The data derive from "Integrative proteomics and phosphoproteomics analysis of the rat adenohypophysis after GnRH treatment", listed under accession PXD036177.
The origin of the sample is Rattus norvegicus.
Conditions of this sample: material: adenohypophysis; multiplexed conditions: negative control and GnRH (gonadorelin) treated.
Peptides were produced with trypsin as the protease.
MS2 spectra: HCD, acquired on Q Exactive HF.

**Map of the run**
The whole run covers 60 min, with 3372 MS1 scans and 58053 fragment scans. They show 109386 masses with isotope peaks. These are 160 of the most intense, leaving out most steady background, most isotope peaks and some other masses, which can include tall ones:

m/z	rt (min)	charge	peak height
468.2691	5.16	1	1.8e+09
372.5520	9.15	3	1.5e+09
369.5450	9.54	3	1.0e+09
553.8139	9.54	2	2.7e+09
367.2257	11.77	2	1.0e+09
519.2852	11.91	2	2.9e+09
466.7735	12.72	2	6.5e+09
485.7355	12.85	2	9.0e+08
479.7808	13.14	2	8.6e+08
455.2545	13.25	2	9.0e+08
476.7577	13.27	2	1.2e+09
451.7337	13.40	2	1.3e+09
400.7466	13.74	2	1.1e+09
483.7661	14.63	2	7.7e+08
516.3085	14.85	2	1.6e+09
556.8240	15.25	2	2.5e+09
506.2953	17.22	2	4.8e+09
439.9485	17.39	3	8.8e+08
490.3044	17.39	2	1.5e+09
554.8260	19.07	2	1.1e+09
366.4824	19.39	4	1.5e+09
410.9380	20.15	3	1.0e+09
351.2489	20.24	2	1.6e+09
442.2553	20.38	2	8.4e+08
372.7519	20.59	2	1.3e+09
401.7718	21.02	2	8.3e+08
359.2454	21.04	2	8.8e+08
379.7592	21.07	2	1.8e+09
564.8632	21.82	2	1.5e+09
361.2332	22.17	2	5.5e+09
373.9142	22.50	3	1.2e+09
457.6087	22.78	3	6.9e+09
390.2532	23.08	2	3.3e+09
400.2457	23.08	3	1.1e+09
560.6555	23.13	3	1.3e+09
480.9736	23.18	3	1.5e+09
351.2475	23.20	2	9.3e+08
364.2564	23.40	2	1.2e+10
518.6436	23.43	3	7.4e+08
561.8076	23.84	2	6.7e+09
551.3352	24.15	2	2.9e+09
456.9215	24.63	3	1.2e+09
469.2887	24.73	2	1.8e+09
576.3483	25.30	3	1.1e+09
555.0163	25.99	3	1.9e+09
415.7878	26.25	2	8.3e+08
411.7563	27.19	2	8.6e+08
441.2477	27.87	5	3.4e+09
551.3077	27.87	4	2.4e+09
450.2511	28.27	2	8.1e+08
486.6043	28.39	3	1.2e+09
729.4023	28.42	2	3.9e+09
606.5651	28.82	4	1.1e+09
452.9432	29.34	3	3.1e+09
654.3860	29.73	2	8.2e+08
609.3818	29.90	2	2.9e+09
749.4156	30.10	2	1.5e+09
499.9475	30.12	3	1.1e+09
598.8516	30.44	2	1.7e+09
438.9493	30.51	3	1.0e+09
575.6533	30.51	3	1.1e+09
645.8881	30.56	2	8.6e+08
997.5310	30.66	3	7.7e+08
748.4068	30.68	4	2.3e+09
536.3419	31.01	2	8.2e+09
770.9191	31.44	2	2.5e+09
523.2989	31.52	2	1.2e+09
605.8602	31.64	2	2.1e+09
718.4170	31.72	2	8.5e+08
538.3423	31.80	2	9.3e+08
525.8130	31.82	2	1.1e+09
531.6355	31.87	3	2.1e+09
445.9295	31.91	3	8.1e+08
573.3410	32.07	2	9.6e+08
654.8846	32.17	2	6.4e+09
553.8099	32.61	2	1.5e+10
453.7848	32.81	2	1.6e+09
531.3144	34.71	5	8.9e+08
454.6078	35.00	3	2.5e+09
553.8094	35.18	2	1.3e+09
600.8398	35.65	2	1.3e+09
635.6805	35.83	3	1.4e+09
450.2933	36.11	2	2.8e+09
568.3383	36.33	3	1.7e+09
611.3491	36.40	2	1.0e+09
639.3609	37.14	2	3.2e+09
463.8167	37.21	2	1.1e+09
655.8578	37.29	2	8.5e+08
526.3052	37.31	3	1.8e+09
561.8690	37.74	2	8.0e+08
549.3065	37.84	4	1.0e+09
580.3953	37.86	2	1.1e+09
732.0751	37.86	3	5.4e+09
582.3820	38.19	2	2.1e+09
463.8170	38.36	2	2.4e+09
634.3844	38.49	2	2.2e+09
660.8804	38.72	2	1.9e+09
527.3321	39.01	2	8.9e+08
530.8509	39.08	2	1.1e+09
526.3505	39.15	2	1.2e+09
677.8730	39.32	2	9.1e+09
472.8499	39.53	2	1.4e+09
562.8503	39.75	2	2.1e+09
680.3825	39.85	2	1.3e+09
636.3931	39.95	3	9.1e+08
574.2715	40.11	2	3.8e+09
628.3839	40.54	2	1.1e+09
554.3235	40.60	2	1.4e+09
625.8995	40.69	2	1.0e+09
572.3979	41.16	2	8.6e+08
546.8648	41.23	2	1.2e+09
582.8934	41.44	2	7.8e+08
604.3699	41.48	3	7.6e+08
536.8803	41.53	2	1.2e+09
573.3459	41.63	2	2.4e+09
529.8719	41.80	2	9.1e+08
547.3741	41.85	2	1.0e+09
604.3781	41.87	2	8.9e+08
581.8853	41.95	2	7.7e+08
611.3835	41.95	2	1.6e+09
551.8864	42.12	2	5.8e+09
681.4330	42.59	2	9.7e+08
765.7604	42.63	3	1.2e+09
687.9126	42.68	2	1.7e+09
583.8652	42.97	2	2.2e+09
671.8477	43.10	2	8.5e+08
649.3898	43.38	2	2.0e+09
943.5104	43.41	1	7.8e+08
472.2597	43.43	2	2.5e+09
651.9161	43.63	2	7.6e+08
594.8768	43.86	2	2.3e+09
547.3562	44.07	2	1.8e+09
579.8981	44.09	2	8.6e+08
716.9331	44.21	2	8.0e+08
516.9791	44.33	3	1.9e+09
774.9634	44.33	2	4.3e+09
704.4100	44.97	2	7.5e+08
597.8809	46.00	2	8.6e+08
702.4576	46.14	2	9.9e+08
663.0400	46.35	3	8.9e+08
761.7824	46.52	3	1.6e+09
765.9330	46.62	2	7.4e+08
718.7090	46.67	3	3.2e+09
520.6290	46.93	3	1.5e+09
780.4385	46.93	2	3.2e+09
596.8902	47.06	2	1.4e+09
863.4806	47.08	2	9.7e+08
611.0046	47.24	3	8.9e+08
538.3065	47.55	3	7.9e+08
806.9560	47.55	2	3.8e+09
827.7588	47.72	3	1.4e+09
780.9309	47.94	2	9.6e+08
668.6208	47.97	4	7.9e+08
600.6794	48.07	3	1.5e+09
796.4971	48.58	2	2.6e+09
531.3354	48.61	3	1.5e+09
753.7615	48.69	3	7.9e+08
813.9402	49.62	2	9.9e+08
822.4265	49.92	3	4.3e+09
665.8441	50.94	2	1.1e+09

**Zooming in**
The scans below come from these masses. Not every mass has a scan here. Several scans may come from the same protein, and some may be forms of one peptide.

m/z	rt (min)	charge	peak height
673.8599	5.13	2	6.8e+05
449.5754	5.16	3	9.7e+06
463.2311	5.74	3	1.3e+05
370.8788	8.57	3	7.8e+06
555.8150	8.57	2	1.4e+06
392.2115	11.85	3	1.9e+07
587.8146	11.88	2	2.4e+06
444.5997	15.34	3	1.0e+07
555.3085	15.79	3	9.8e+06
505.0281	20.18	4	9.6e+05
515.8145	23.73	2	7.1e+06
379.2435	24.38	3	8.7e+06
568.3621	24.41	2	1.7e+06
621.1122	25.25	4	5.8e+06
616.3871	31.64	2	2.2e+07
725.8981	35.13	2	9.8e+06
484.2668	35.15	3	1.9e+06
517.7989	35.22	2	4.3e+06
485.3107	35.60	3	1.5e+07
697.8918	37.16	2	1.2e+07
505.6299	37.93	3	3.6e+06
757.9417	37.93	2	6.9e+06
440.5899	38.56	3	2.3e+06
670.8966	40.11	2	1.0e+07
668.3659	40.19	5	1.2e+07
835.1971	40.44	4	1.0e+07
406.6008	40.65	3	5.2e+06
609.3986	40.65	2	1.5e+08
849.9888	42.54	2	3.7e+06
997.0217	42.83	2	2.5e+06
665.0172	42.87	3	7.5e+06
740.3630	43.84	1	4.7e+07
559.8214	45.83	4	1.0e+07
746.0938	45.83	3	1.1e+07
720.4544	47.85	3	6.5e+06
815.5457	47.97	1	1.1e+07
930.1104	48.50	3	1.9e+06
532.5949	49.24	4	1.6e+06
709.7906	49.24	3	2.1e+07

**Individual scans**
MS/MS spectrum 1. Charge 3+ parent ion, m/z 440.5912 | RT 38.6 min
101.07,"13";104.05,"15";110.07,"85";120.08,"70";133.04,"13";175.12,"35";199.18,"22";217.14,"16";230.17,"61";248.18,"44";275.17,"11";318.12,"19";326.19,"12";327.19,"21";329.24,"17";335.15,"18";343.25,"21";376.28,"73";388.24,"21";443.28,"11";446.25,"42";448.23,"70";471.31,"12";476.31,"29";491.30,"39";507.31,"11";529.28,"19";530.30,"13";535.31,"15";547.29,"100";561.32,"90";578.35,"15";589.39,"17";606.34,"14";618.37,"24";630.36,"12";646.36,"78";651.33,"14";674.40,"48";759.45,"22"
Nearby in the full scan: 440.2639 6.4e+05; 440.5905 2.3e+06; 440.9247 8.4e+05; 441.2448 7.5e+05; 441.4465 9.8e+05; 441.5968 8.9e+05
Fragment annotation:
133.04 → imm(C(cam))
175.12 → y(1)
230.17 → intact tag
318.12 → y(2)-NH3
335.15 → y(2)
446.25 → b(2)
448.23 → y(3)
529.28 → b(3)-H2O
547.29 → b(3)
561.32 → y(4)
618.37 → a(4)
646.36 → b(4)
674.40 → y(5)
759.45 → b(5)
Top candidate: (+229.16)-TDTVIILC(+57.02)R
Est. probability: 0.99
Other contenders: none in contention
Source protein: Calcyclin-binding protein (Cacybp, Q6AYK6)

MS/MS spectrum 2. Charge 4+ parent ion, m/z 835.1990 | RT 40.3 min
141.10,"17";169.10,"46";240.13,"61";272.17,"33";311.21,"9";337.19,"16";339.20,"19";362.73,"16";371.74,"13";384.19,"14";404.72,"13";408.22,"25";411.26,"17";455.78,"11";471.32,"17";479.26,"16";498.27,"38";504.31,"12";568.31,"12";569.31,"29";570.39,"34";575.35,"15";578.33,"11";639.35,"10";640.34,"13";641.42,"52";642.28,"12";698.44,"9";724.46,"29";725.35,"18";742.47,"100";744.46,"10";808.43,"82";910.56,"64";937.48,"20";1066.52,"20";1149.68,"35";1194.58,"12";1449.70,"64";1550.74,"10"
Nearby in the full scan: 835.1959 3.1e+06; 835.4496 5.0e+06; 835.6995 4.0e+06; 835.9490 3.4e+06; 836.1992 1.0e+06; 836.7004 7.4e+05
Fragment annotation:
141.10 → int PA-CO
169.10 → int PA
240.13 → int APA
272.17 → y(2)
337.19 → int PAPA
339.20 → int PAAV
384.19 → y(3)-NH3
404.72 → y(8)++
408.22 → int PAPAA
471.32 → b(3)
479.26 → int PAAPAA
498.27 → y(4)
569.31 → y(5)
570.39 → b(4)
640.34 → y(6)
641.42 → b(5)
642.28 → int PSAQEE
724.46 → b(6)-H2O
725.35 → y(14)++
742.47 → b(6)
808.43 → y(8)
910.56 → b(8)
937.48 → y(9)
1066.52 → y(10)
1149.68 → b(11)
1194.58 → y(11)
1449.70 → y(14)
1550.74 → y(15)
Top candidate: (+229.16)-AVAVATPAPAAPAAVSAAATPSAQEEPAAAPEPR
Est. probability: 0.90
Other contenders: none in contention
Source protein: Serine and arginine repetitive matrix 1 (Srrm1, F7FND9)

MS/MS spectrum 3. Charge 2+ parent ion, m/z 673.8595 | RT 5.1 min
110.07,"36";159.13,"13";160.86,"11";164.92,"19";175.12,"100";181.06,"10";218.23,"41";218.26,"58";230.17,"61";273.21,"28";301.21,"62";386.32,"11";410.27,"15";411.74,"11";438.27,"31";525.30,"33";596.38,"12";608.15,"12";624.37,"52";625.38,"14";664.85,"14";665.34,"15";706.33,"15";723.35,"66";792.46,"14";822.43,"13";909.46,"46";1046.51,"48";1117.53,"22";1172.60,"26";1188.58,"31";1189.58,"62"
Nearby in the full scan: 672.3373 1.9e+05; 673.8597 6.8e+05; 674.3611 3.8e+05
Fragment annotation:
110.07 → imm(H)
175.12 → y(1)
230.17 → intact tag
273.21 → a(1)
301.21 → b(1)
410.27 → a(2)
438.27 → b(2)
525.30 → b(3)
624.37 → b(4)
664.85 → precursor-H2O++
665.34 → precursor-NH3++
706.33 → y(6)-NH3
723.35 → y(6)
792.46 → b(6)
822.43 → y(7)
909.46 → y(8)
1046.51 → y(9)
1172.60 → b(9)
Top candidate: (+229.16)-AHSVPAHQDR
Est. probability: 0.99
Other contenders: none in contention
Source protein: Holocytochrome c-type synthase (Hccs, D3ZL85)

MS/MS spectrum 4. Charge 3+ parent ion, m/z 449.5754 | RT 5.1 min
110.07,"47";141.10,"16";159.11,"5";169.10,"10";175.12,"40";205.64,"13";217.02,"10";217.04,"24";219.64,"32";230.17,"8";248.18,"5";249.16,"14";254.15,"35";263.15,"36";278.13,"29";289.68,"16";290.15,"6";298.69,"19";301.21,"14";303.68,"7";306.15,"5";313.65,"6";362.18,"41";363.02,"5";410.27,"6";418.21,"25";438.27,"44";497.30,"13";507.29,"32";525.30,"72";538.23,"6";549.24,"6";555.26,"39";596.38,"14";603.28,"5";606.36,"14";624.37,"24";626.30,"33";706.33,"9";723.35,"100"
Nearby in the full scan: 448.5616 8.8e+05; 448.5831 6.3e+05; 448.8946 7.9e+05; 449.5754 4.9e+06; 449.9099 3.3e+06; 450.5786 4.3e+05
Same neutral mass as scan 3, at another charge and at about the same time. The peaks in common include that scan's b(1), b(2), b(3), b(4), y(1) and y(6).
Fragment annotation:
110.07 → imm(H)
141.10 → int PA-CO
169.10 → int PA
175.12 → y(1)
219.64 → b(2)++
230.17 → intact tag
254.15 → b(3)-H2O++
263.15 → b(3)++
278.13 → y(4)++
290.15 → y(2)
301.21 → b(1)
303.68 → b(4)-H2O++
306.15 → int PAH
313.65 → y(5)++
362.18 → y(6)++
410.27 → a(2)
418.21 → y(3)
438.27 → b(2)
497.30 → a(3)
507.29 → b(3)-H2O
525.30 → b(3)
538.23 → y(4)-NH3
549.24 → int PAHQD
555.26 → y(4)
596.38 → a(4)
606.36 → b(4)-H2O
624.37 → b(4)
626.30 → y(5)
706.33 → y(6)-NH3
723.35 → y(6)
Top candidate: (+229.16)-AHSVPAHQDR
Est. probability: 0.99
Other contenders: none in contention
Source protein: Holocytochrome c-type synthase (Hccs, D3ZL85)

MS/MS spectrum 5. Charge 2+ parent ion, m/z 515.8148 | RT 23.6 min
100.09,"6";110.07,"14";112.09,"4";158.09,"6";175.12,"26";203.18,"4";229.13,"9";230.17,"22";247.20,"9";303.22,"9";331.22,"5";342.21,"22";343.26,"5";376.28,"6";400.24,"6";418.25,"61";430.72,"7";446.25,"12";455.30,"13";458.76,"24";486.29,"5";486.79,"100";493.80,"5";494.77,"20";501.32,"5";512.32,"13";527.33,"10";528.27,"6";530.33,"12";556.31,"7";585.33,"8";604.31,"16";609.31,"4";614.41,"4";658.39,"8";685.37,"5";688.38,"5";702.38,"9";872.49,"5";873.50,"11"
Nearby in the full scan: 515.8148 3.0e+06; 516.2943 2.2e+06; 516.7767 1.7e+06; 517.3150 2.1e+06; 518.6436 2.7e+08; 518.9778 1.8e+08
Fragment annotation:
112.09 → imm(R-NH3)
158.09 → y(1)-NH3
175.12 → y(1)
230.17 → intact tag
343.26 → b(1)
501.32 → b(3)
614.41 → b(4)
688.38 → y(6)
Top candidate: (+229.16)-LASLNQR
Est. probability: 0.90
Other contenders: none in contention
Source protein: Utrophin (Utrn, G3V7L1)

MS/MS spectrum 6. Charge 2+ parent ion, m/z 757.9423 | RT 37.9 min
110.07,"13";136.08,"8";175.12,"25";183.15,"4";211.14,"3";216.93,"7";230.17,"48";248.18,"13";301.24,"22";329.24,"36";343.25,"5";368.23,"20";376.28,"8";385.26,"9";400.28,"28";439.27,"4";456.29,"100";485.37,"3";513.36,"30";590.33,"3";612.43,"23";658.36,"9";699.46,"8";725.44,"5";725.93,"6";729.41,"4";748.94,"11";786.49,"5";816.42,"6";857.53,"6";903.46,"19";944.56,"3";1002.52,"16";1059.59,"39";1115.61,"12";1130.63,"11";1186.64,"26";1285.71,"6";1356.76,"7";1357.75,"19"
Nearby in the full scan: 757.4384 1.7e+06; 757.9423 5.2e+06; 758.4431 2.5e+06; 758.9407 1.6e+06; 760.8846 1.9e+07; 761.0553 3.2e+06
Fragment annotation:
175.12 → y(1)
183.15 → int PL-CO
211.14 → int PL
230.17 → intact tag
301.24 → a(1)
329.24 → b(1)
368.23 → y(3)-NH3
385.26 → y(3)
400.28 → b(2)
439.27 → y(4)-NH3
456.29 → y(4)
485.37 → a(3)
513.36 → b(3)
612.43 → b(4)
699.46 → b(5)
748.94 → precursor-H2O++
786.49 → b(6)
816.42 → y(8)
857.53 → b(7)
903.46 → y(9)
944.56 → b(8)
1002.52 → y(10)
1059.59 → b(9)
1115.61 → y(11)
1130.63 → b(10)
1186.64 → y(12)
Top candidate: (+229.16)-VALVSSASDAPLR
Est. probability: 0.99
Other contenders: none in contention
Source protein: Utrophin (Utrn, G3V7L1)

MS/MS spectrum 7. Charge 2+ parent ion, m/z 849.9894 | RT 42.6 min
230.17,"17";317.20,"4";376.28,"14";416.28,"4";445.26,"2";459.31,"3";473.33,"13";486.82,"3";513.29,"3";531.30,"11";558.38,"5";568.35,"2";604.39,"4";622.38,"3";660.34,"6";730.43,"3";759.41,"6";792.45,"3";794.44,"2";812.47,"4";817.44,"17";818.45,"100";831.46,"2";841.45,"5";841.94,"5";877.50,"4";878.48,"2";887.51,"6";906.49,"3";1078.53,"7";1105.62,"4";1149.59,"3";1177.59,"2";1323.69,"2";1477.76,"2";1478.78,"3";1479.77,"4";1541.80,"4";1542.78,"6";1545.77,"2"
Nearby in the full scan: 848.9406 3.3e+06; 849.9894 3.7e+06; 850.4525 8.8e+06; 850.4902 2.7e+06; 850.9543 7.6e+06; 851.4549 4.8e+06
Fragment annotation:
230.17 → intact tag
376.28 → y(1)
513.29 → b(3)
604.39 → y(3)
812.47 → b(6)
887.51 → y(6)
Top candidate: (+229.16)-GPEISVPADLDK(+229.16)
Est. probability: 0.90
Other contenders: none in contention
Source protein: Utrophin (Utrn, G3V7L1)
Probably co-isolated: (+229.16)-SVDEVFGDVM(+15.99)K(+229.16), charge 2, m/z 850.45; its peaks: b(3) 531.30, y(3) 622.38, b(4) 660.34, b(5) 759.41, b(8) 1078.53

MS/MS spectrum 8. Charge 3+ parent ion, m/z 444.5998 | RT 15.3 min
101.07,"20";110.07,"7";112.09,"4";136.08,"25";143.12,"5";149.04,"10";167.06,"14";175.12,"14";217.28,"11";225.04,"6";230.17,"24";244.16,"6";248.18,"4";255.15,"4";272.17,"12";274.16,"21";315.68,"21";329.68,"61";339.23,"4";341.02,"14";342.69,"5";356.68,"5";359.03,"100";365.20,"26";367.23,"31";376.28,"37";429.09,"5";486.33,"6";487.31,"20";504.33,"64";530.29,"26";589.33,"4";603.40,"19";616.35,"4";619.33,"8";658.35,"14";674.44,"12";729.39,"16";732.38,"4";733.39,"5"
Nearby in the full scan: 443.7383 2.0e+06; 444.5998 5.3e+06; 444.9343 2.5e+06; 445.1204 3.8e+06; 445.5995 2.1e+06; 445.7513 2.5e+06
Fragment annotation:
101.07 → imm(Q)
110.07 → imm(H)
136.08 → imm(Y)
230.17 → intact tag
244.16 → y(2)-NH3++
329.68 → b(3)++
339.23 → a(1)
356.68 → b(4)-NH3++
365.20 → b(4)++
367.23 → b(1)
376.28 → y(1)
486.33 → y(2)-H2O
487.31 → y(2)-NH3
504.33 → y(2)
530.29 → b(2)
603.40 → y(3)
658.35 → b(3)
674.44 → y(4)
729.39 → b(4)
Top candidate: (+229.16)-HYQAVQK(+229.16)
Est. probability: 0.99
Other contenders: none in contention
Source protein: Utrophin (Utrn, G3V7L1)

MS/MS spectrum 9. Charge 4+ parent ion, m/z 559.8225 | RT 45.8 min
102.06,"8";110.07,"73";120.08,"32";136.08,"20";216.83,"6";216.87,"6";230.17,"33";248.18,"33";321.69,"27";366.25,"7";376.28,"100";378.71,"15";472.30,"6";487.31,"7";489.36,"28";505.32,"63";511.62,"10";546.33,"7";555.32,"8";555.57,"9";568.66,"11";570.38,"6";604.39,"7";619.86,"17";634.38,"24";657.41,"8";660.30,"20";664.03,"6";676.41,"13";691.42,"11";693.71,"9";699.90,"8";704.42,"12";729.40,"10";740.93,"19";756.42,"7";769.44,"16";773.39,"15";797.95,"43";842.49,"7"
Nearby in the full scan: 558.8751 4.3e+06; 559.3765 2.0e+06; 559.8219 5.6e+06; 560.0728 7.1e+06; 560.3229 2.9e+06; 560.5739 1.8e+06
Fragment annotation:
120.08 → imm(F)
230.17 → intact tag
366.25 → b(3)++
376.28 → y(1)
489.36 → y(2)
555.32 → precursor-H2O++++
555.57 → precursor-NH3++++
604.39 → y(3)
634.38 → b(8)++
691.42 → y(4)
699.90 → b(9)++
Top candidate: (+229.16)-SGK(+229.16)PPINDMFSDLK(+229.16)
Est. probability: 0.99
Other contenders: none in contention
Source protein: Utrophin (Utrn, G3V7L1)

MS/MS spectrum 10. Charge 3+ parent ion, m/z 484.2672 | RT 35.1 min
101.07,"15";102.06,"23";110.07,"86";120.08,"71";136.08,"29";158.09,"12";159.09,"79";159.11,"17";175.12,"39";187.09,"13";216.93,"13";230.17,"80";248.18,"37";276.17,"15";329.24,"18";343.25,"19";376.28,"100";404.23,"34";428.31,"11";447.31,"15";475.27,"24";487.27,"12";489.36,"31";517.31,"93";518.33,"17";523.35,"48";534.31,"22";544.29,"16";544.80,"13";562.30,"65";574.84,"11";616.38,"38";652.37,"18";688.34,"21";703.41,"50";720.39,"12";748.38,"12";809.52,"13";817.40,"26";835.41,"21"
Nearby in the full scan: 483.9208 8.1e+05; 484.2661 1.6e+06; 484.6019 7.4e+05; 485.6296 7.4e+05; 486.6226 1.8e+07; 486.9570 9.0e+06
Fragment annotation:
101.07 → imm(Q)
158.09 → y(1)-NH3
159.09 → imm(W)
175.12 → y(1)
230.17 → intact tag
276.17 → y(2)
404.23 → y(3)
475.27 → b(3)
517.31 → y(4)
534.31 → a(4)
544.29 → b(4)-H2O
562.30 → b(4)
616.38 → y(5)
703.41 → y(6)
720.39 → a(5)
748.38 → b(5)
817.40 → b(6)-H2O
835.41 → b(6)
Top candidate: (+229.16)-STGSWSVLQTR
Est. probability: 0.99
Other contenders: none in contention
Source protein: Complement factor B (Cfb, A6KTM2)

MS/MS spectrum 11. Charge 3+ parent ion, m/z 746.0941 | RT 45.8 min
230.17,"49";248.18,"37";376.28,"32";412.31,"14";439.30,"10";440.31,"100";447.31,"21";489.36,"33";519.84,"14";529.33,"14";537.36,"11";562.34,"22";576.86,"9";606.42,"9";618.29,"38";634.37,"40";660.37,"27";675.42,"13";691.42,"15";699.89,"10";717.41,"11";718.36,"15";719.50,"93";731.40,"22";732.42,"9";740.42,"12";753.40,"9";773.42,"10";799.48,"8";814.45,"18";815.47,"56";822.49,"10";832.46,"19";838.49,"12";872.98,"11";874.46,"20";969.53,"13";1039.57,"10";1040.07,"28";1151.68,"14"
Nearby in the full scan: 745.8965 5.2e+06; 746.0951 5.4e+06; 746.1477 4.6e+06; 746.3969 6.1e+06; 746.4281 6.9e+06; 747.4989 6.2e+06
Same neutral mass as scan 9, at another charge and at about the same time. The peaks in common include scan 9's b(8)++, b(9)++, y(1), y(2) and y(4).
Fragment annotation:
230.17 → intact tag
376.28 → y(1)
489.36 → y(2)
519.84 → b(6)++
576.86 → b(7)++
634.37 → b(8)++
691.42 → y(4)
699.89 → b(9)++
740.42 → precursor-NH3+++
753.40 → y(11)++
773.42 → b(10)++
838.49 → y(5)
874.46 → b(12)++
969.53 → y(6)
Top candidate: (+229.16)-SGK(+229.16)PPINDMFSDLK(+229.16)
Est. probability: 0.99
Other contenders: none in contention
Source protein: Utrophin (Utrn, G3V7L1)

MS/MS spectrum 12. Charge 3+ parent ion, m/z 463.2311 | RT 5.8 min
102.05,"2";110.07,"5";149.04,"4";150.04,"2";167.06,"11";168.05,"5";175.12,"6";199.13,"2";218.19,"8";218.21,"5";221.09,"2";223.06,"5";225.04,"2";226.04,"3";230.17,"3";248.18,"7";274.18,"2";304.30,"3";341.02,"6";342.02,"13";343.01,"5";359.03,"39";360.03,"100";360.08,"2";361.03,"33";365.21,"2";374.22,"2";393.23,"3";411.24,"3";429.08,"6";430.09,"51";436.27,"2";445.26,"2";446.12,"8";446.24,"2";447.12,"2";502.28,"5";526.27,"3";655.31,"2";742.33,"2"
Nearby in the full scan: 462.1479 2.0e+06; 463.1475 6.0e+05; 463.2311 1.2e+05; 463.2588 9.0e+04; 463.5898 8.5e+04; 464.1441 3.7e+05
Fragment annotation:
102.05 → imm(E)
110.07 → imm(H)
175.12 → y(1)
230.17 → intact tag
274.18 → y(2)
374.22 → b(2)
393.23 → y(3)-H2O
411.24 → y(3)
445.26 → b(3)
502.28 → b(4)
526.27 → y(4)
655.31 → y(5)
742.33 → y(6)
Top candidate: (+229.16)-SGAGSGSEDHVR
Est. probability: 0.90
Other contenders: none in contention
Source protein: Cytochrome P450 20A1 (Cyp20a1, Q6P7D4)

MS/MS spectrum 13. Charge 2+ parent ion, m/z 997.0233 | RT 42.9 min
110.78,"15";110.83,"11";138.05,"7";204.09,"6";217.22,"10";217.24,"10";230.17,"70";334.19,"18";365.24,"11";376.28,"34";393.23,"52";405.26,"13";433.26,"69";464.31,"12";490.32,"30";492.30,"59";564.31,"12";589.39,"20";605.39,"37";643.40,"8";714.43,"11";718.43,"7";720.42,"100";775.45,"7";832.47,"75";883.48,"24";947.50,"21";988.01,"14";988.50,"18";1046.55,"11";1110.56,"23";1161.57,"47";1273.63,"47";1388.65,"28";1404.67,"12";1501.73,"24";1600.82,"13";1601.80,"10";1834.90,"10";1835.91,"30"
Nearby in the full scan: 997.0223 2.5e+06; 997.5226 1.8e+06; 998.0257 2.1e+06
Fragment annotation:
230.17 → intact tag
365.24 → a(1)
376.28 → y(1)
393.23 → b(1)
464.31 → a(2)
490.32 → y(2)
492.30 → b(2)
589.39 → y(3)
605.39 → b(3)
718.43 → y(4)
720.42 → b(4)
775.45 → y(5)
832.47 → y(6)
883.48 → b(5)
947.50 → y(7)
988.01 → precursor-H2O++
988.50 → precursor-NH3++
1046.55 → b(6)
1110.56 → y(8)
1161.57 → b(7)
1273.63 → y(9)
1388.65 → y(10)
1404.67 → b(10)
1501.73 → y(11)
1600.82 → y(12)
Top candidate: (+229.16)-YVIDYYDGGEVNK(+229.16)
Est. probability: 0.99
Other contenders: none in contention
Source protein: Holocytochrome c-type synthase (Hccs, D3ZL85)

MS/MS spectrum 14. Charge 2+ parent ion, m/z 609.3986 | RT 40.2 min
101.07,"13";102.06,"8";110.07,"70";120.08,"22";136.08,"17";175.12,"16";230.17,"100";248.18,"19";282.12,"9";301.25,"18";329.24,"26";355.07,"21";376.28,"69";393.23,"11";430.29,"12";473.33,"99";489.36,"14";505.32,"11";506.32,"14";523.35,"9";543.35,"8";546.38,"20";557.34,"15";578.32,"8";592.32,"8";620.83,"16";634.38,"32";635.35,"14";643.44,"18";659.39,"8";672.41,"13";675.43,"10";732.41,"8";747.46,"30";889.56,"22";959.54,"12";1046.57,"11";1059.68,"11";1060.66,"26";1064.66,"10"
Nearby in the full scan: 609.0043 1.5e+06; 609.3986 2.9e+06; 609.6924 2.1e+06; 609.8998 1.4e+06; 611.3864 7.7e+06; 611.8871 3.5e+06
Fragment annotation:
102.06 → imm(E)
230.17 → intact tag
301.25 → a(1)
329.24 → b(1)
376.28 → y(1)
430.29 → b(2)
489.36 → y(2)
546.38 → y(3)
672.41 → b(4)
675.43 → y(4)
889.56 → y(6)
Top candidate: (+229.16)-VTLEGLK(+229.16)
Est. probability: 0.99
Other contenders: none in contention
Source protein: a variant or close relative of Utrophin (Utrn, G3V7L1)
Probably co-isolated: (+229.16)-YIQIPDSHGIPK(+229.16), charge 3, m/z 609.36; its peaks: y(2) 473.33, b(2) 506.32, b(3) 634.38, y(4) 643.44, b(4) 747.46, b(6) 959.54, b(7) 1046.57

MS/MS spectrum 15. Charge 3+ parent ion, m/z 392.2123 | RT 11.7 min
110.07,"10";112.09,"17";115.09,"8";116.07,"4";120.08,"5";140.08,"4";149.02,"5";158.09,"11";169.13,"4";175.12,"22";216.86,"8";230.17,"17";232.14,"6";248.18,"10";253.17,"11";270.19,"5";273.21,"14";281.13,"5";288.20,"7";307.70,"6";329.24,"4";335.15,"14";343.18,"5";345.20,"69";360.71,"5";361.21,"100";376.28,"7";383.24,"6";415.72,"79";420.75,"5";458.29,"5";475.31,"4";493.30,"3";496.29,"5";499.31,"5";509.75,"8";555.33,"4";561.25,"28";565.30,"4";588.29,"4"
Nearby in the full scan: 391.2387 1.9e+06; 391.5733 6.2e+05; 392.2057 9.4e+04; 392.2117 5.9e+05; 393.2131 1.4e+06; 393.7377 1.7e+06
Fragment annotation:
112.09 → imm(R-NH3)
158.09 → y(1)-NH3
175.12 → y(1)
230.17 → intact tag
270.19 → int IR
281.13 → y(4)++
307.70 → b(3)++
335.15 → y(2)
345.20 → b(1)
415.72 → y(6)++
420.75 → b(5)++
496.29 → int IRPE
561.25 → y(4)
Top candidate: (+229.16)-DIRPEC(+57.02)R
Est. probability: 0.98
Other contenders: none in contention
Source protein: Nuclear factor 1 (Nfic, A0A8I5Y8C6)

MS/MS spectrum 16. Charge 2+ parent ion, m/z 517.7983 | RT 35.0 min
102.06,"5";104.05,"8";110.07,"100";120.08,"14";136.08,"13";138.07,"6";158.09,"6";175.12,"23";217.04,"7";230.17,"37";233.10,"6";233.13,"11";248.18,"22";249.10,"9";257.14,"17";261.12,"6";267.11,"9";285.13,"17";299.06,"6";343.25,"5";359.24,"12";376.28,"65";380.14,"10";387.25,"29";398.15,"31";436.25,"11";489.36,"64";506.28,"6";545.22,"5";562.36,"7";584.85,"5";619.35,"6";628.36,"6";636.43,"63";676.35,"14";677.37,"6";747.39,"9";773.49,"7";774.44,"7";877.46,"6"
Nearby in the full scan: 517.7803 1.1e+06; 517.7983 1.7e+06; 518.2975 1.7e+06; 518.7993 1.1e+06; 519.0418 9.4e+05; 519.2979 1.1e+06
Fragment annotation:
104.05 → imm(M)
158.09 → y(1)-NH3
175.12 → y(1)
230.17 → intact tag
359.24 → y(3)
676.35 → b(4)
747.39 → b(5)
Top candidate: (+229.16)-DIM(+15.99)AALR
Est. probability: 0.20
Other contenders: (+229.16)-N(+0.98)AIM(+15.99)AIR (0.20); (+229.16)-N(+0.98)ALM(+15.99)AIR (0.20)

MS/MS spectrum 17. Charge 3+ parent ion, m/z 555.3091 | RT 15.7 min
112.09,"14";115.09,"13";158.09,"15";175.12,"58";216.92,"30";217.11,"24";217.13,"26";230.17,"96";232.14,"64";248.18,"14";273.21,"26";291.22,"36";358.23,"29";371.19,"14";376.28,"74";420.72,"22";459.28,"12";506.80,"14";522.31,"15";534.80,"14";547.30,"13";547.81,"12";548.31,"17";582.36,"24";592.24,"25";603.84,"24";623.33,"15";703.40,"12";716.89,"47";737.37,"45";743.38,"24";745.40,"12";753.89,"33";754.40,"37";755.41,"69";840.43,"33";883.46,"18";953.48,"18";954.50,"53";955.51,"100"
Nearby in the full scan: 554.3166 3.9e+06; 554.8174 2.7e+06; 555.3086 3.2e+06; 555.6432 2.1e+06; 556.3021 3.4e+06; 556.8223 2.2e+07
Fragment annotation:
112.09 → imm(R-NH3)
158.09 → y(1)-NH3
175.12 → y(1)
230.17 → intact tag
232.14 → y(2)
420.72 → y(8)++
582.36 → b(3)-NH3
603.84 → b(9)++
716.89 → b(11)++
743.38 → y(7)
745.40 → b(12)++
840.43 → y(8)
Top candidate: (+229.16)-NVRPQPPTSPEGR
Est. probability: 0.90
Other contenders: none in contention
Source protein: Utrophin (Utrn, G3V7L1)

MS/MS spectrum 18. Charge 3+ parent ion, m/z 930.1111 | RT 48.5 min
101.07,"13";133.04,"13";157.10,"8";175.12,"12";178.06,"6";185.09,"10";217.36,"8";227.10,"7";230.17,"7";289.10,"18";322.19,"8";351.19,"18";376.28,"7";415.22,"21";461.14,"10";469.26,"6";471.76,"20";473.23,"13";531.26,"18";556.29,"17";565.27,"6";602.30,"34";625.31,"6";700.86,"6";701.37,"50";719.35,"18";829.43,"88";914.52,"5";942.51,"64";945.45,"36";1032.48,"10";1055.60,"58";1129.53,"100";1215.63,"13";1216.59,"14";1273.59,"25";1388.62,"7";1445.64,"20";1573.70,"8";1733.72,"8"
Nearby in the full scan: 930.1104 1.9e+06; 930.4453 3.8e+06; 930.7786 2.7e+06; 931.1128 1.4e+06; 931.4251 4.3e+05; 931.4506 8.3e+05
Fragment annotation:
101.07 → imm(Q)
133.04 → imm(C(cam))
157.10 → int SP-CO
175.12 → y(1)
185.09 → int SP
227.10 → int PE
230.17 → intact tag
289.10 → int C(+57.02)Q
322.19 → y(2)
461.14 → int C(+57.02)QGD
469.26 → y(3)
473.23 → y(7)++
531.26 → b(3)
556.29 → y(4)
565.27 → y(9)++
602.30 → b(4)
701.37 → b(5)
719.35 → y(5)
829.43 → b(6)
914.52 → a(7)
942.51 → b(7)
945.45 → y(7)
1032.48 → y(8)
1055.60 → b(8)
1129.53 → y(9)
1215.63 → b(9)
1273.59 → y(11)
1388.62 → y(12)
1445.64 → y(13)
1573.70 → y(14)
1733.72 → y(15)
Top candidate: (+229.16)-EGDAVQLLC(+57.02)QGDGSPSPEYSFFR
Est. probability: 0.99
Other contenders: none in contention
Source protein: Basal cell adhesion molecule (Bcam, Q9ESS6)

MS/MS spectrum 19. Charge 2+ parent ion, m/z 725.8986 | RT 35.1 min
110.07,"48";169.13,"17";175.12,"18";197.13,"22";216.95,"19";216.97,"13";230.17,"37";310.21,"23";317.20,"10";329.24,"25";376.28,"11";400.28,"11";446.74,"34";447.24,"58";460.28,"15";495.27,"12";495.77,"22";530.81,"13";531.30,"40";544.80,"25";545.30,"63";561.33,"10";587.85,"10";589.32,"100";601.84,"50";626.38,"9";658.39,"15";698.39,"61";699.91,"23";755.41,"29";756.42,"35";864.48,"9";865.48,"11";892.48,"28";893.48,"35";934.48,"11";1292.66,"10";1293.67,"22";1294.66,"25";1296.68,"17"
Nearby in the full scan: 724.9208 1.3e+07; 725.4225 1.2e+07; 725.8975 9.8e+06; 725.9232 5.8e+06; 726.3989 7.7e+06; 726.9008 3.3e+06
Fragment annotation:
175.12 → y(1)
230.17 → intact tag
317.20 → b(1)
934.48 → b(7)
Top candidate: (+229.16)-STGSWSVLQTR
Est. probability: 0.90
Other contenders: none in contention
Source protein: Complement factor B (Cfb, A6KTM2)

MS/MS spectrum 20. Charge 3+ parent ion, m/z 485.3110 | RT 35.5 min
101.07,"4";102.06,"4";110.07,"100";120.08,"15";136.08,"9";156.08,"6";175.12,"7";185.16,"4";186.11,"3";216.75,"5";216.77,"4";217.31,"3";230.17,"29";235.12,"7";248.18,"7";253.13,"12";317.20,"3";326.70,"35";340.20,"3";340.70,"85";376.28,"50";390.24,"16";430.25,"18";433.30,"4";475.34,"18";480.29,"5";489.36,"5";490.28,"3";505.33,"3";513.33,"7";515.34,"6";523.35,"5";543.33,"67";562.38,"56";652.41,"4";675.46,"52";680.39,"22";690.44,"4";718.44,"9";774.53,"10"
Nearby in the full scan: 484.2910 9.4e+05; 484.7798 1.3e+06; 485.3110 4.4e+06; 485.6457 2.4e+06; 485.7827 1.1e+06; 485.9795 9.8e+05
Fragment annotation:
102.06 → imm(E)
110.07 → imm(H)
230.17 → intact tag
340.70 → b(4)++
376.28 → y(1)
390.24 → b(5)++
430.25 → b(2)
475.34 → y(2)
515.34 → a(3)
543.33 → b(3)
562.38 → y(3)
675.46 → y(4)
680.39 → b(4)
774.53 → y(5)
Top candidate: (+229.16)-AELHVLSVK(+229.16)
Est. probability: 0.99
Other contenders: none in contention
Source protein: Utrophin (Utrn, G3V7L1)

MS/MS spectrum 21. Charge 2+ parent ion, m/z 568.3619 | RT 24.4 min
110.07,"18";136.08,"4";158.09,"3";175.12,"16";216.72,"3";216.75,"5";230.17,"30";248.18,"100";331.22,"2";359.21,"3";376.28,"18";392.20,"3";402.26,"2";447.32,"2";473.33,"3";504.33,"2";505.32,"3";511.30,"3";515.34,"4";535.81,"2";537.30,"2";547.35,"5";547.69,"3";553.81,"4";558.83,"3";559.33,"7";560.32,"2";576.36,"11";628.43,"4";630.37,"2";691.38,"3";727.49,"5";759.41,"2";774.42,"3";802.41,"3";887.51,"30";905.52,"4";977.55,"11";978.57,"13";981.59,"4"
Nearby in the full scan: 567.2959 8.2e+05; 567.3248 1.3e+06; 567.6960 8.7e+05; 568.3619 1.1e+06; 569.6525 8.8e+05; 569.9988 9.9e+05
Fragment annotation:
110.07 → imm(H)
158.09 → y(1)-NH3
175.12 → y(1)
230.17 → intact tag
331.22 → b(1)
392.20 → y(3)-NH3
402.26 → b(2)
515.34 → b(3)
628.43 → b(4)
727.49 → b(5)
Top candidate: (+229.16)-TAIIVPHR
Est. probability: 0.99
Other contenders: none in contention
Source protein: Beta-1,4-galactosyltransferase 3 (B4galt3, Q6P768)

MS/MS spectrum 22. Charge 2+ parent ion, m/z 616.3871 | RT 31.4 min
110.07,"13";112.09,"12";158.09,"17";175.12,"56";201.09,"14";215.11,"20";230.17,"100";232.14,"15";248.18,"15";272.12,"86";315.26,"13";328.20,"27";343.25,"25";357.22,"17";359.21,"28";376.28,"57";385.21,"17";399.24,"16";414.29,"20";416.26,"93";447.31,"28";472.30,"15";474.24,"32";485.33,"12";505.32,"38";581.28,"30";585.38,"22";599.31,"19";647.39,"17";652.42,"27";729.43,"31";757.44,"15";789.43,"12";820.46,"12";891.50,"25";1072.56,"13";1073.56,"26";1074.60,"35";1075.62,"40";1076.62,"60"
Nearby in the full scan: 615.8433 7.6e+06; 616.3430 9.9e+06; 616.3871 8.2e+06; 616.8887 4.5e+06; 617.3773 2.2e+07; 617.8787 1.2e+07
Fragment annotation:
230.17 → intact tag
359.21 → b(1)
376.28 → y(1)
447.31 → y(2)
472.30 → b(2)
585.38 → b(3)
647.39 → y(4)
Top candidate: (+229.16)-ELIAEAK(+229.16)
Est. probability: 0.65
Other contenders: (+229.16)-ELLAEAK(+229.16) (0.20)
Mass alone cannot separate the I and L versions.
Source protein: Utrophin (Utrn, G3V7L1) (or a close relative)

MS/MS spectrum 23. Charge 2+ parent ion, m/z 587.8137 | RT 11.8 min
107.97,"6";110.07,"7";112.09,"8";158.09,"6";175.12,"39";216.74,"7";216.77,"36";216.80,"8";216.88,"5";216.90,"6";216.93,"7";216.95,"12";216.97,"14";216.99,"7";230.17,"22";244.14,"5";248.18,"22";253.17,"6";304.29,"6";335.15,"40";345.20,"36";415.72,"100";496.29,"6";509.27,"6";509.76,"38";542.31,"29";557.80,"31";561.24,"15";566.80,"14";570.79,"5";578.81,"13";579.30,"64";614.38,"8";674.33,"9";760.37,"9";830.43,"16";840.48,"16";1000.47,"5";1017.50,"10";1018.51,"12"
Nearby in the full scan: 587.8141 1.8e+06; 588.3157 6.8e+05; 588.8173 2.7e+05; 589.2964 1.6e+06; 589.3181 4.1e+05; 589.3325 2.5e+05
Same neutral mass as scan 15, in a different charge state and at about the same time. Shared peaks include scan 15's b(1), y(1), y(2), y(4) and y(6)++.
Fragment annotation:
112.09 → imm(R-NH3)
158.09 → y(1)-NH3
175.12 → y(1)
230.17 → intact tag
335.15 → y(2)
345.20 → b(1)
415.72 → y(6)++
496.29 → int IRPE
561.24 → y(4)
578.81 → precursor-H2O++
579.30 → precursor-NH3++
614.38 → b(3)
830.43 → y(6)
840.48 → b(5)
Top candidate: (+229.16)-DIRPEC(+57.02)R
Est. probability: 0.85
Other contenders: none in contention
Source protein: Nuclear factor 1 (Nfic, A0A8I5Y8C6)

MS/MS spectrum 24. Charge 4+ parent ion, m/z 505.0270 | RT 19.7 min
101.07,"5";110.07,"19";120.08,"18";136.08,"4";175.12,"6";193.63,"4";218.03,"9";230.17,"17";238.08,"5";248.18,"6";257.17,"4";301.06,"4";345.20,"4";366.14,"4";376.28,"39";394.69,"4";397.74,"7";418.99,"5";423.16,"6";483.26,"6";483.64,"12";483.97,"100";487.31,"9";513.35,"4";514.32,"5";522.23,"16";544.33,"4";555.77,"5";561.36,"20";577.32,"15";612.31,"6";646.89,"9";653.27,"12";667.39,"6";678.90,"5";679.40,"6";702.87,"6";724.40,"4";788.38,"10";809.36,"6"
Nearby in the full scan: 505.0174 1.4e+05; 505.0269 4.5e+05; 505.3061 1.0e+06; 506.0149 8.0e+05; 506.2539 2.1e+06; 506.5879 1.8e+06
Fragment annotation:
110.07 → imm(H)
230.17 → intact tag
257.17 → y(2)++
376.28 → y(1)
397.74 → y(5)++
514.32 → b(3)
555.77 → b(8)++
612.31 → b(9)++
Top candidate: (+229.16)-GNIETNHDLPPSHK(+229.16)
Est. probability: 0.90
Other contenders: none in contention
Source protein: Isocitrate dehydrogenase [NAD] subunit gamma 1, mitochondrial (Idh3g, P41565)

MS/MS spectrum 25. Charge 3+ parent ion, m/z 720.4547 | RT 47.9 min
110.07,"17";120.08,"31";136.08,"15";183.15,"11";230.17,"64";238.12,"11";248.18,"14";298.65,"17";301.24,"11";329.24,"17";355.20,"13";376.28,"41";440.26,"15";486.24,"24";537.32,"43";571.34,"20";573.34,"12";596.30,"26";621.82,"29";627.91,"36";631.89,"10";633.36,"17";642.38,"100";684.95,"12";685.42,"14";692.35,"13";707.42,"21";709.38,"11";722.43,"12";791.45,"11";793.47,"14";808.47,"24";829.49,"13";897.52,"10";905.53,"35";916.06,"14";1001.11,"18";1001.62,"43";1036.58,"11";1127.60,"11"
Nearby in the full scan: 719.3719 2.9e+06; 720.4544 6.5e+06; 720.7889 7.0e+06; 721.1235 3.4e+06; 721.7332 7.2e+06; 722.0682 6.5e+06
Fragment annotation:
230.17 → intact tag
301.24 → a(1)
329.24 → b(1)
376.28 → y(1)
627.91 → b(7)++
631.89 → y(6)++
685.42 → b(4)
791.45 → y(4)-NH3
808.47 → y(4)
905.53 → y(5)
916.06 → y(11)++
Top candidate: (+229.16)-VNLEVIK(+229.16)PW(+31.99)ITK(+229.16)
Est. probability: 0.85
Other contenders: none in contention
Source protein: Serine and arginine repetitive matrix 1 (Srrm1, F7FND9)

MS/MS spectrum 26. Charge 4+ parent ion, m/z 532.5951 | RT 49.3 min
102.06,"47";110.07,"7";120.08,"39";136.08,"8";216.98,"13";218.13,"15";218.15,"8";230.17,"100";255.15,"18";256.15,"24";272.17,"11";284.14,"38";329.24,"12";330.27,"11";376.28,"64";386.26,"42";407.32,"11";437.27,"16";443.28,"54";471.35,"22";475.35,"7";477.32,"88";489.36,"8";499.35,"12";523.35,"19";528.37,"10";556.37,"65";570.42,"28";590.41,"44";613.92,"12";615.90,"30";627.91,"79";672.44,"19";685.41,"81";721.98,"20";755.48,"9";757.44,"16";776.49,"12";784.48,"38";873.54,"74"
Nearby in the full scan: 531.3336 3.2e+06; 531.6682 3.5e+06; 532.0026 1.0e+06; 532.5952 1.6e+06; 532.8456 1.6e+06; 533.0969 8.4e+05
Compared with scan 25, the neutral mass is about 31.99 Da lighter. Recurring here: that scan's b(1), b(4), b(7)++ and y(1). Shifted by that mass, divided by the ion's charge: that scan's y(4) to 776.49, y(5) to 873.54, y(6)++ to 615.90.
Fragment annotation:
102.06 → imm(E)
230.17 → intact tag
256.15 → int PW-CO
284.14 → int PW
329.24 → b(1)
376.28 → y(1)
437.27 → y(5)++
443.28 → b(2)
471.35 → int IK(+229.16)
477.32 → y(2)
528.37 → a(3)
556.37 → b(3)
570.42 → int VIK(+229.16)
590.41 → y(3)
615.90 → y(6)++
627.91 → b(7)++
672.44 → y(7)++
685.41 → b(4)
721.98 → y(8)++
776.49 → y(4)
784.48 → b(5)
873.54 → y(5)
Top candidate: (+229.16)-VNLEVIK(+229.16)PWITK(+229.16)
Est. probability: 0.99
Other contenders: none in contention
Source protein: Serine and arginine repetitive matrix 1 (Srrm1, F7FND9)

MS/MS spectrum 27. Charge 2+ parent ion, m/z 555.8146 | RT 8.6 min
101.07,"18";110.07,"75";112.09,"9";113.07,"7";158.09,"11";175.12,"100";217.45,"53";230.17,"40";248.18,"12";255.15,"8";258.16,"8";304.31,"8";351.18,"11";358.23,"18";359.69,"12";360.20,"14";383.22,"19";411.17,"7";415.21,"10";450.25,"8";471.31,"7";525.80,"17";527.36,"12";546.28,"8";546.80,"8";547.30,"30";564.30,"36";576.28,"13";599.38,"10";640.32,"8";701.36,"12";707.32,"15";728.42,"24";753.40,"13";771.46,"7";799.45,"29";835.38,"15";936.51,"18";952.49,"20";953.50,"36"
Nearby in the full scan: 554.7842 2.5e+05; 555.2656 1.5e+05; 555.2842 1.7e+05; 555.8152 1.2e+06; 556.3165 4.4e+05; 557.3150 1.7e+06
Fragment annotation:
101.07 → imm(Q)
110.07 → imm(H)
112.09 → imm(R-NH3)
158.09 → y(1)-NH3
175.12 → y(1)
230.17 → intact tag
358.23 → b(1)
383.22 → y(3)
471.31 → b(2)
547.30 → precursor-NH3++
599.38 → b(3)
640.32 → y(5)
728.42 → b(4)
753.40 → y(6)
771.46 → a(5)
799.45 → b(5)
936.51 → b(6)
Top candidate: (+229.16)-QLQEAHR
Est. probability: 0.99
Other contenders: none in contention
Source protein: Utrophin (Utrn, G3V7L1)

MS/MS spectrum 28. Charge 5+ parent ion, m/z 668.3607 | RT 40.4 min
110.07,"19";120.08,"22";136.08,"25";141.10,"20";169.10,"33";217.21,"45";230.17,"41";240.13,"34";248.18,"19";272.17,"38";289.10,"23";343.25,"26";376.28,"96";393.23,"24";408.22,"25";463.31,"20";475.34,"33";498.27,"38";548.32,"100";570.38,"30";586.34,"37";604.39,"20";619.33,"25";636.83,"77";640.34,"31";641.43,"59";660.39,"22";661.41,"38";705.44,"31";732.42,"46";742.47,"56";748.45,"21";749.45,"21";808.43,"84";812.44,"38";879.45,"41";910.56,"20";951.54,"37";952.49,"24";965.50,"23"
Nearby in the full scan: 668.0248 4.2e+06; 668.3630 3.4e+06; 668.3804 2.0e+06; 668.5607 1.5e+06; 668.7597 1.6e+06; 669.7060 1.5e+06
The same neutral mass as scan 2, in a different charge state and at about the same time. The peaks in common include scan 2's b(4), b(5), b(6), b(8), y(2), y(4), y(6) and y(8).
Fragment annotation:
230.17 → intact tag
240.13 → int APA
272.17 → y(2)
408.22 → int PAPAA
498.27 → y(4)
570.38 → b(4)
640.34 → y(6)
641.43 → b(5)
742.47 → b(6)
808.43 → y(8)
910.56 → b(8)
Top candidate: (+229.16)-AVAVATPAPAAPAAVSAAATPSAQEEPAAAPEPR
Est. probability: 0.60
Other contenders: none in contention
Source protein: Serine and arginine repetitive matrix 1 (Srrm1, F7FND9), if the peptide is right

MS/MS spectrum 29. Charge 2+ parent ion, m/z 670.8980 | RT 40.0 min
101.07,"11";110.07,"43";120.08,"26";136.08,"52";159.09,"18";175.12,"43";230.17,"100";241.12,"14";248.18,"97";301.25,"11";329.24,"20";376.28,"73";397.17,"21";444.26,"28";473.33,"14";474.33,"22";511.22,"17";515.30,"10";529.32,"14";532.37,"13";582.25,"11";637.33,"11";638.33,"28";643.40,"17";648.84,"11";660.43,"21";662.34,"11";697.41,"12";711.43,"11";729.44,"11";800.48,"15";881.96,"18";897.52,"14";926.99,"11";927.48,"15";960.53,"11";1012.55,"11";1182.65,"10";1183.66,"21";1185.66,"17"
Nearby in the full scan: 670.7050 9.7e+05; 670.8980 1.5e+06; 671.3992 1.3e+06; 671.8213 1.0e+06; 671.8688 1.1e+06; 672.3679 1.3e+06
Fragment annotation:
120.08 → imm(F)
230.17 → intact tag
301.25 → a(1)
329.24 → b(1)
376.28 → y(1)
444.26 → b(2)
697.41 → y(4)
897.52 → y(6)
1012.55 → y(7)
Top candidate: (+229.16)-VN(+0.98)SLSSFK(+229.16)
Est. probability: 0.98
Other contenders: none in contention
Source protein: Collagen alpha-2(VI) chain (Col6a2, A6JKC0)

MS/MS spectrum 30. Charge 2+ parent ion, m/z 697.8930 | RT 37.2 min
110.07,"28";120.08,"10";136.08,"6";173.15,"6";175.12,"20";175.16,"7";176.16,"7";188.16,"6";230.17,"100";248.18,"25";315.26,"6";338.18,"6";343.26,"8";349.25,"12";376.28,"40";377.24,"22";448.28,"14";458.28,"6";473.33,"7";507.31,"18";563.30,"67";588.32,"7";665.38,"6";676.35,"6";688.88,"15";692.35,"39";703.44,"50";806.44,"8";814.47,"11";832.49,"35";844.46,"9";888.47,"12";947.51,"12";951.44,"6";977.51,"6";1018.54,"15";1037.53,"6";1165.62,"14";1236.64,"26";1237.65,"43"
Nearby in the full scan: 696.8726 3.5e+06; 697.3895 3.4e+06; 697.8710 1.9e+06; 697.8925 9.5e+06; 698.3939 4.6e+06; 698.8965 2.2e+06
Fragment annotation:
120.08 → imm(F)
230.17 → intact tag
349.25 → a(1)
376.28 → y(1)
377.24 → b(1)
448.28 → b(2)
507.31 → y(2)
563.30 → b(3)
688.88 → precursor-H2O++
692.35 → b(4)
703.44 → y(4)
814.47 → y(5)-H2O
832.49 → y(5)
888.47 → b(6)
947.51 → y(6)
1018.54 → y(7)
Top candidate: (+229.16)-FADEPVMK(+229.16)
Est. probability: 0.99
Other contenders: none in contention
Source protein: Cytochrome P450 20A1 (Cyp20a1, Q6P7D4)

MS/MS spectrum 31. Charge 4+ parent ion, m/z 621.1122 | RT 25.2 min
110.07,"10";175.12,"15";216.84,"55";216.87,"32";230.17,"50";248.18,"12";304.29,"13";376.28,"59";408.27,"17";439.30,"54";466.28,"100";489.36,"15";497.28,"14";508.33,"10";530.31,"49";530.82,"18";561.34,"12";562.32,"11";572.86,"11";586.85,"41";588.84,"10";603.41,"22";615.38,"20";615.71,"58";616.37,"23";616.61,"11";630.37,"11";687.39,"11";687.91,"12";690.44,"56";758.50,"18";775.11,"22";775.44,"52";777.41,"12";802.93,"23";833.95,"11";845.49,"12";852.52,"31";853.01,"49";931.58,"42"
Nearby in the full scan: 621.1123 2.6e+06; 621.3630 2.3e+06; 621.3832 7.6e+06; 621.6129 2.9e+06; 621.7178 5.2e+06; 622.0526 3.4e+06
Fragment annotation:
230.17 → intact tag
376.28 → y(1)
408.27 → b(3)++
439.30 → y(4)++
508.33 → b(5)++
561.34 → y(6)++
572.86 → b(6)++
616.37 → b(7)++
616.61 → precursor-H2O++++
777.41 → y(10)++
802.93 → b(10)++
833.95 → y(11)++
Top candidate: (+229.16)-K(+229.16)VELSESEEDK(+229.16)GSK(+229.16)
Est. probability: 0.99
Other contenders: none in contention
Source protein: Serine and arginine repetitive matrix 1 (Srrm1, F7FND9)

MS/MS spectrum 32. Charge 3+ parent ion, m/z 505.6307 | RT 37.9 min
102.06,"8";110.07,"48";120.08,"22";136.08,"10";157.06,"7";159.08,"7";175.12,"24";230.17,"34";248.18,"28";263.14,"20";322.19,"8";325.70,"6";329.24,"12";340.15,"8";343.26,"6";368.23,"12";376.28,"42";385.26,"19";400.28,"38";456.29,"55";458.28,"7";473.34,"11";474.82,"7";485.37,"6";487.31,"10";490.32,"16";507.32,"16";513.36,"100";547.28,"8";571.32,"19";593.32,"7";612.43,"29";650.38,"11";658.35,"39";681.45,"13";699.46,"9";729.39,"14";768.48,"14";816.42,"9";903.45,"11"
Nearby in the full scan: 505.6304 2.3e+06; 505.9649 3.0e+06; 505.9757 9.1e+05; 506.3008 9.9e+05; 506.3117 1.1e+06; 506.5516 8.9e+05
Same neutral mass as scan 6, at another charge and at about the same time. Shared peaks include that scan's b(3), b(4), b(5), y(1), y(3), y(4), y(8) and y(9).
Fragment annotation:
159.08 → int SA
175.12 → y(1)
230.17 → intact tag
329.24 → b(1)
368.23 → y(3)-NH3
385.26 → y(3)
400.28 → b(2)
456.29 → y(4)
513.36 → b(3)
571.32 → y(5)
612.43 → b(4)
658.35 → y(6)
681.45 → b(5)-H2O
699.46 → b(5)
729.39 → y(7)
768.48 → b(6)-H2O
816.42 → y(8)
903.45 → y(9)
Top candidate: (+229.16)-VALVSSASDAPLR
Est. probability: 0.99
Other contenders: none in contention
Source protein: Utrophin (Utrn, G3V7L1)

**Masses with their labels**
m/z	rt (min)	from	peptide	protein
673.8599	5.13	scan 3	(+229.16)-AHSVPAHQDR	Hccs
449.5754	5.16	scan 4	(+229.16)-AHSVPAHQDR	Hccs
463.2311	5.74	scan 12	(+229.16)-SGAGSGSEDHVR	Cyp20a1
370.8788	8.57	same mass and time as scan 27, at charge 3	(+229.16)-QLQEAHR	Utrn
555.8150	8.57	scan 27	(+229.16)-QLQEAHR	Utrn
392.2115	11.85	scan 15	(+229.16)-DIRPEC(+57.02)R	Nfic
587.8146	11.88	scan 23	(+229.16)-DIRPEC(+57.02)R	Nfic
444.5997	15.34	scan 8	(+229.16)-HYQAVQK(+229.16)	Utrn
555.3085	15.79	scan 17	(+229.16)-NVRPQPPTSPEGR	Utrn
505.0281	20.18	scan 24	(+229.16)-GNIETNHDLPPSHK(+229.16)	Idh3g
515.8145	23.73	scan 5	(+229.16)-LASLNQR	Utrn
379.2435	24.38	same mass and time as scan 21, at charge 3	(+229.16)-TAIIVPHR	B4galt3
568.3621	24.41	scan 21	(+229.16)-TAIIVPHR	B4galt3
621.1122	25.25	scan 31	(+229.16)-K(+229.16)VELSESEEDK(+229.16)GSK(+229.16)	Srrm1
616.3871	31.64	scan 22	(+229.16)-ELIAEAK(+229.16) (I or L uncertain)	Utrn (or a close relative)
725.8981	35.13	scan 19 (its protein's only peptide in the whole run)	(+229.16)-STGSWSVLQTR	Cfb (rests on one peptide)
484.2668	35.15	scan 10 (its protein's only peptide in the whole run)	(+229.16)-STGSWSVLQTR	Cfb (rests on one peptide)
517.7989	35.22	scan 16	(+229.16)-DIM(+15.99)AALR (only a guess)	-
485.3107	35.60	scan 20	(+229.16)-AELHVLSVK(+229.16)	Utrn
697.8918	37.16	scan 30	(+229.16)-FADEPVMK(+229.16)	Cyp20a1
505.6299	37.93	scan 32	(+229.16)-VALVSSASDAPLR	Utrn
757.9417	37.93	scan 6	(+229.16)-VALVSSASDAPLR	Utrn
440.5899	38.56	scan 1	(+229.16)-TDTVIILC(+57.02)R	Cacybp
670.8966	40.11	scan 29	(+229.16)-VN(+0.98)SLSSFK(+229.16)	Col6a2
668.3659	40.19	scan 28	(+229.16)-AVAVATPAPAAPAAVSAAATPSAQEEPAAAPEPR (uncertain)	Srrm1, if the peptide is right
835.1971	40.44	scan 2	(+229.16)-AVAVATPAPAAPAAVSAAATPSAQEEPAAAPEPR	Srrm1
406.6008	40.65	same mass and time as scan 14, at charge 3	(+229.16)-VTLEGLK(+229.16)	a variant or close relative of Utrn
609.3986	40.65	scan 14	(+229.16)-VTLEGLK(+229.16)	a variant or close relative of Utrn
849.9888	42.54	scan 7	(+229.16)-GPEISVPADLDK(+229.16)	Utrn
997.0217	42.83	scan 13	(+229.16)-YVIDYYDGGEVNK(+229.16)	Hccs
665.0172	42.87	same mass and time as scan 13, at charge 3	(+229.16)-YVIDYYDGGEVNK(+229.16)	Hccs
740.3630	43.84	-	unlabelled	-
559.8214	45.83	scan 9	(+229.16)-SGK(+229.16)PPINDMFSDLK(+229.16)	Utrn
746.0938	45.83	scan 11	(+229.16)-SGK(+229.16)PPINDMFSDLK(+229.16)	Utrn
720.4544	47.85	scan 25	(+229.16)-VNLEVIK(+229.16)PW(+31.99)ITK(+229.16)	Srrm1
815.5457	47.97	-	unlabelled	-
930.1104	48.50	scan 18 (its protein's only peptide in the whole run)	(+229.16)-EGDAVQLLC(+57.02)QGDGSPSPEYSFFR	Bcam (rests on one peptide)
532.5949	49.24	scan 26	(+229.16)-VNLEVIK(+229.16)PWITK(+229.16)	Srrm1
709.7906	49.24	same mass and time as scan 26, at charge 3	(+229.16)-VNLEVIK(+229.16)PWITK(+229.16)	Srrm1

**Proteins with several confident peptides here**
- Scans 2, 25, 26 and 31: 3 peptides of Serine and arginine repetitive matrix 1 (Srrm1, F7FND9). These scans cover residues 43-54, 457-470 and 853-886 of its 922 residues. Scan 28 may belong here too.
- Scans 3, 4 and 13: 2 peptides of Holocytochrome c-type synthase (Hccs, D3ZL85). These scans cover residues 56-65 and 230-242 of its 274 residues.
- Scans 5, 6, 7, 8, 9, 11, 14, 17, 20, 22, 27 and 32: 10 peptides of Utrophin (Utrn, G3V7L1) or of its close relatives.
- Scans 12 and 30: 2 peptides of Cytochrome P450 20A1 (Cyp20a1, Q6P7D4). These scans cover residues 112-123 and 389-396 of its 462 residues.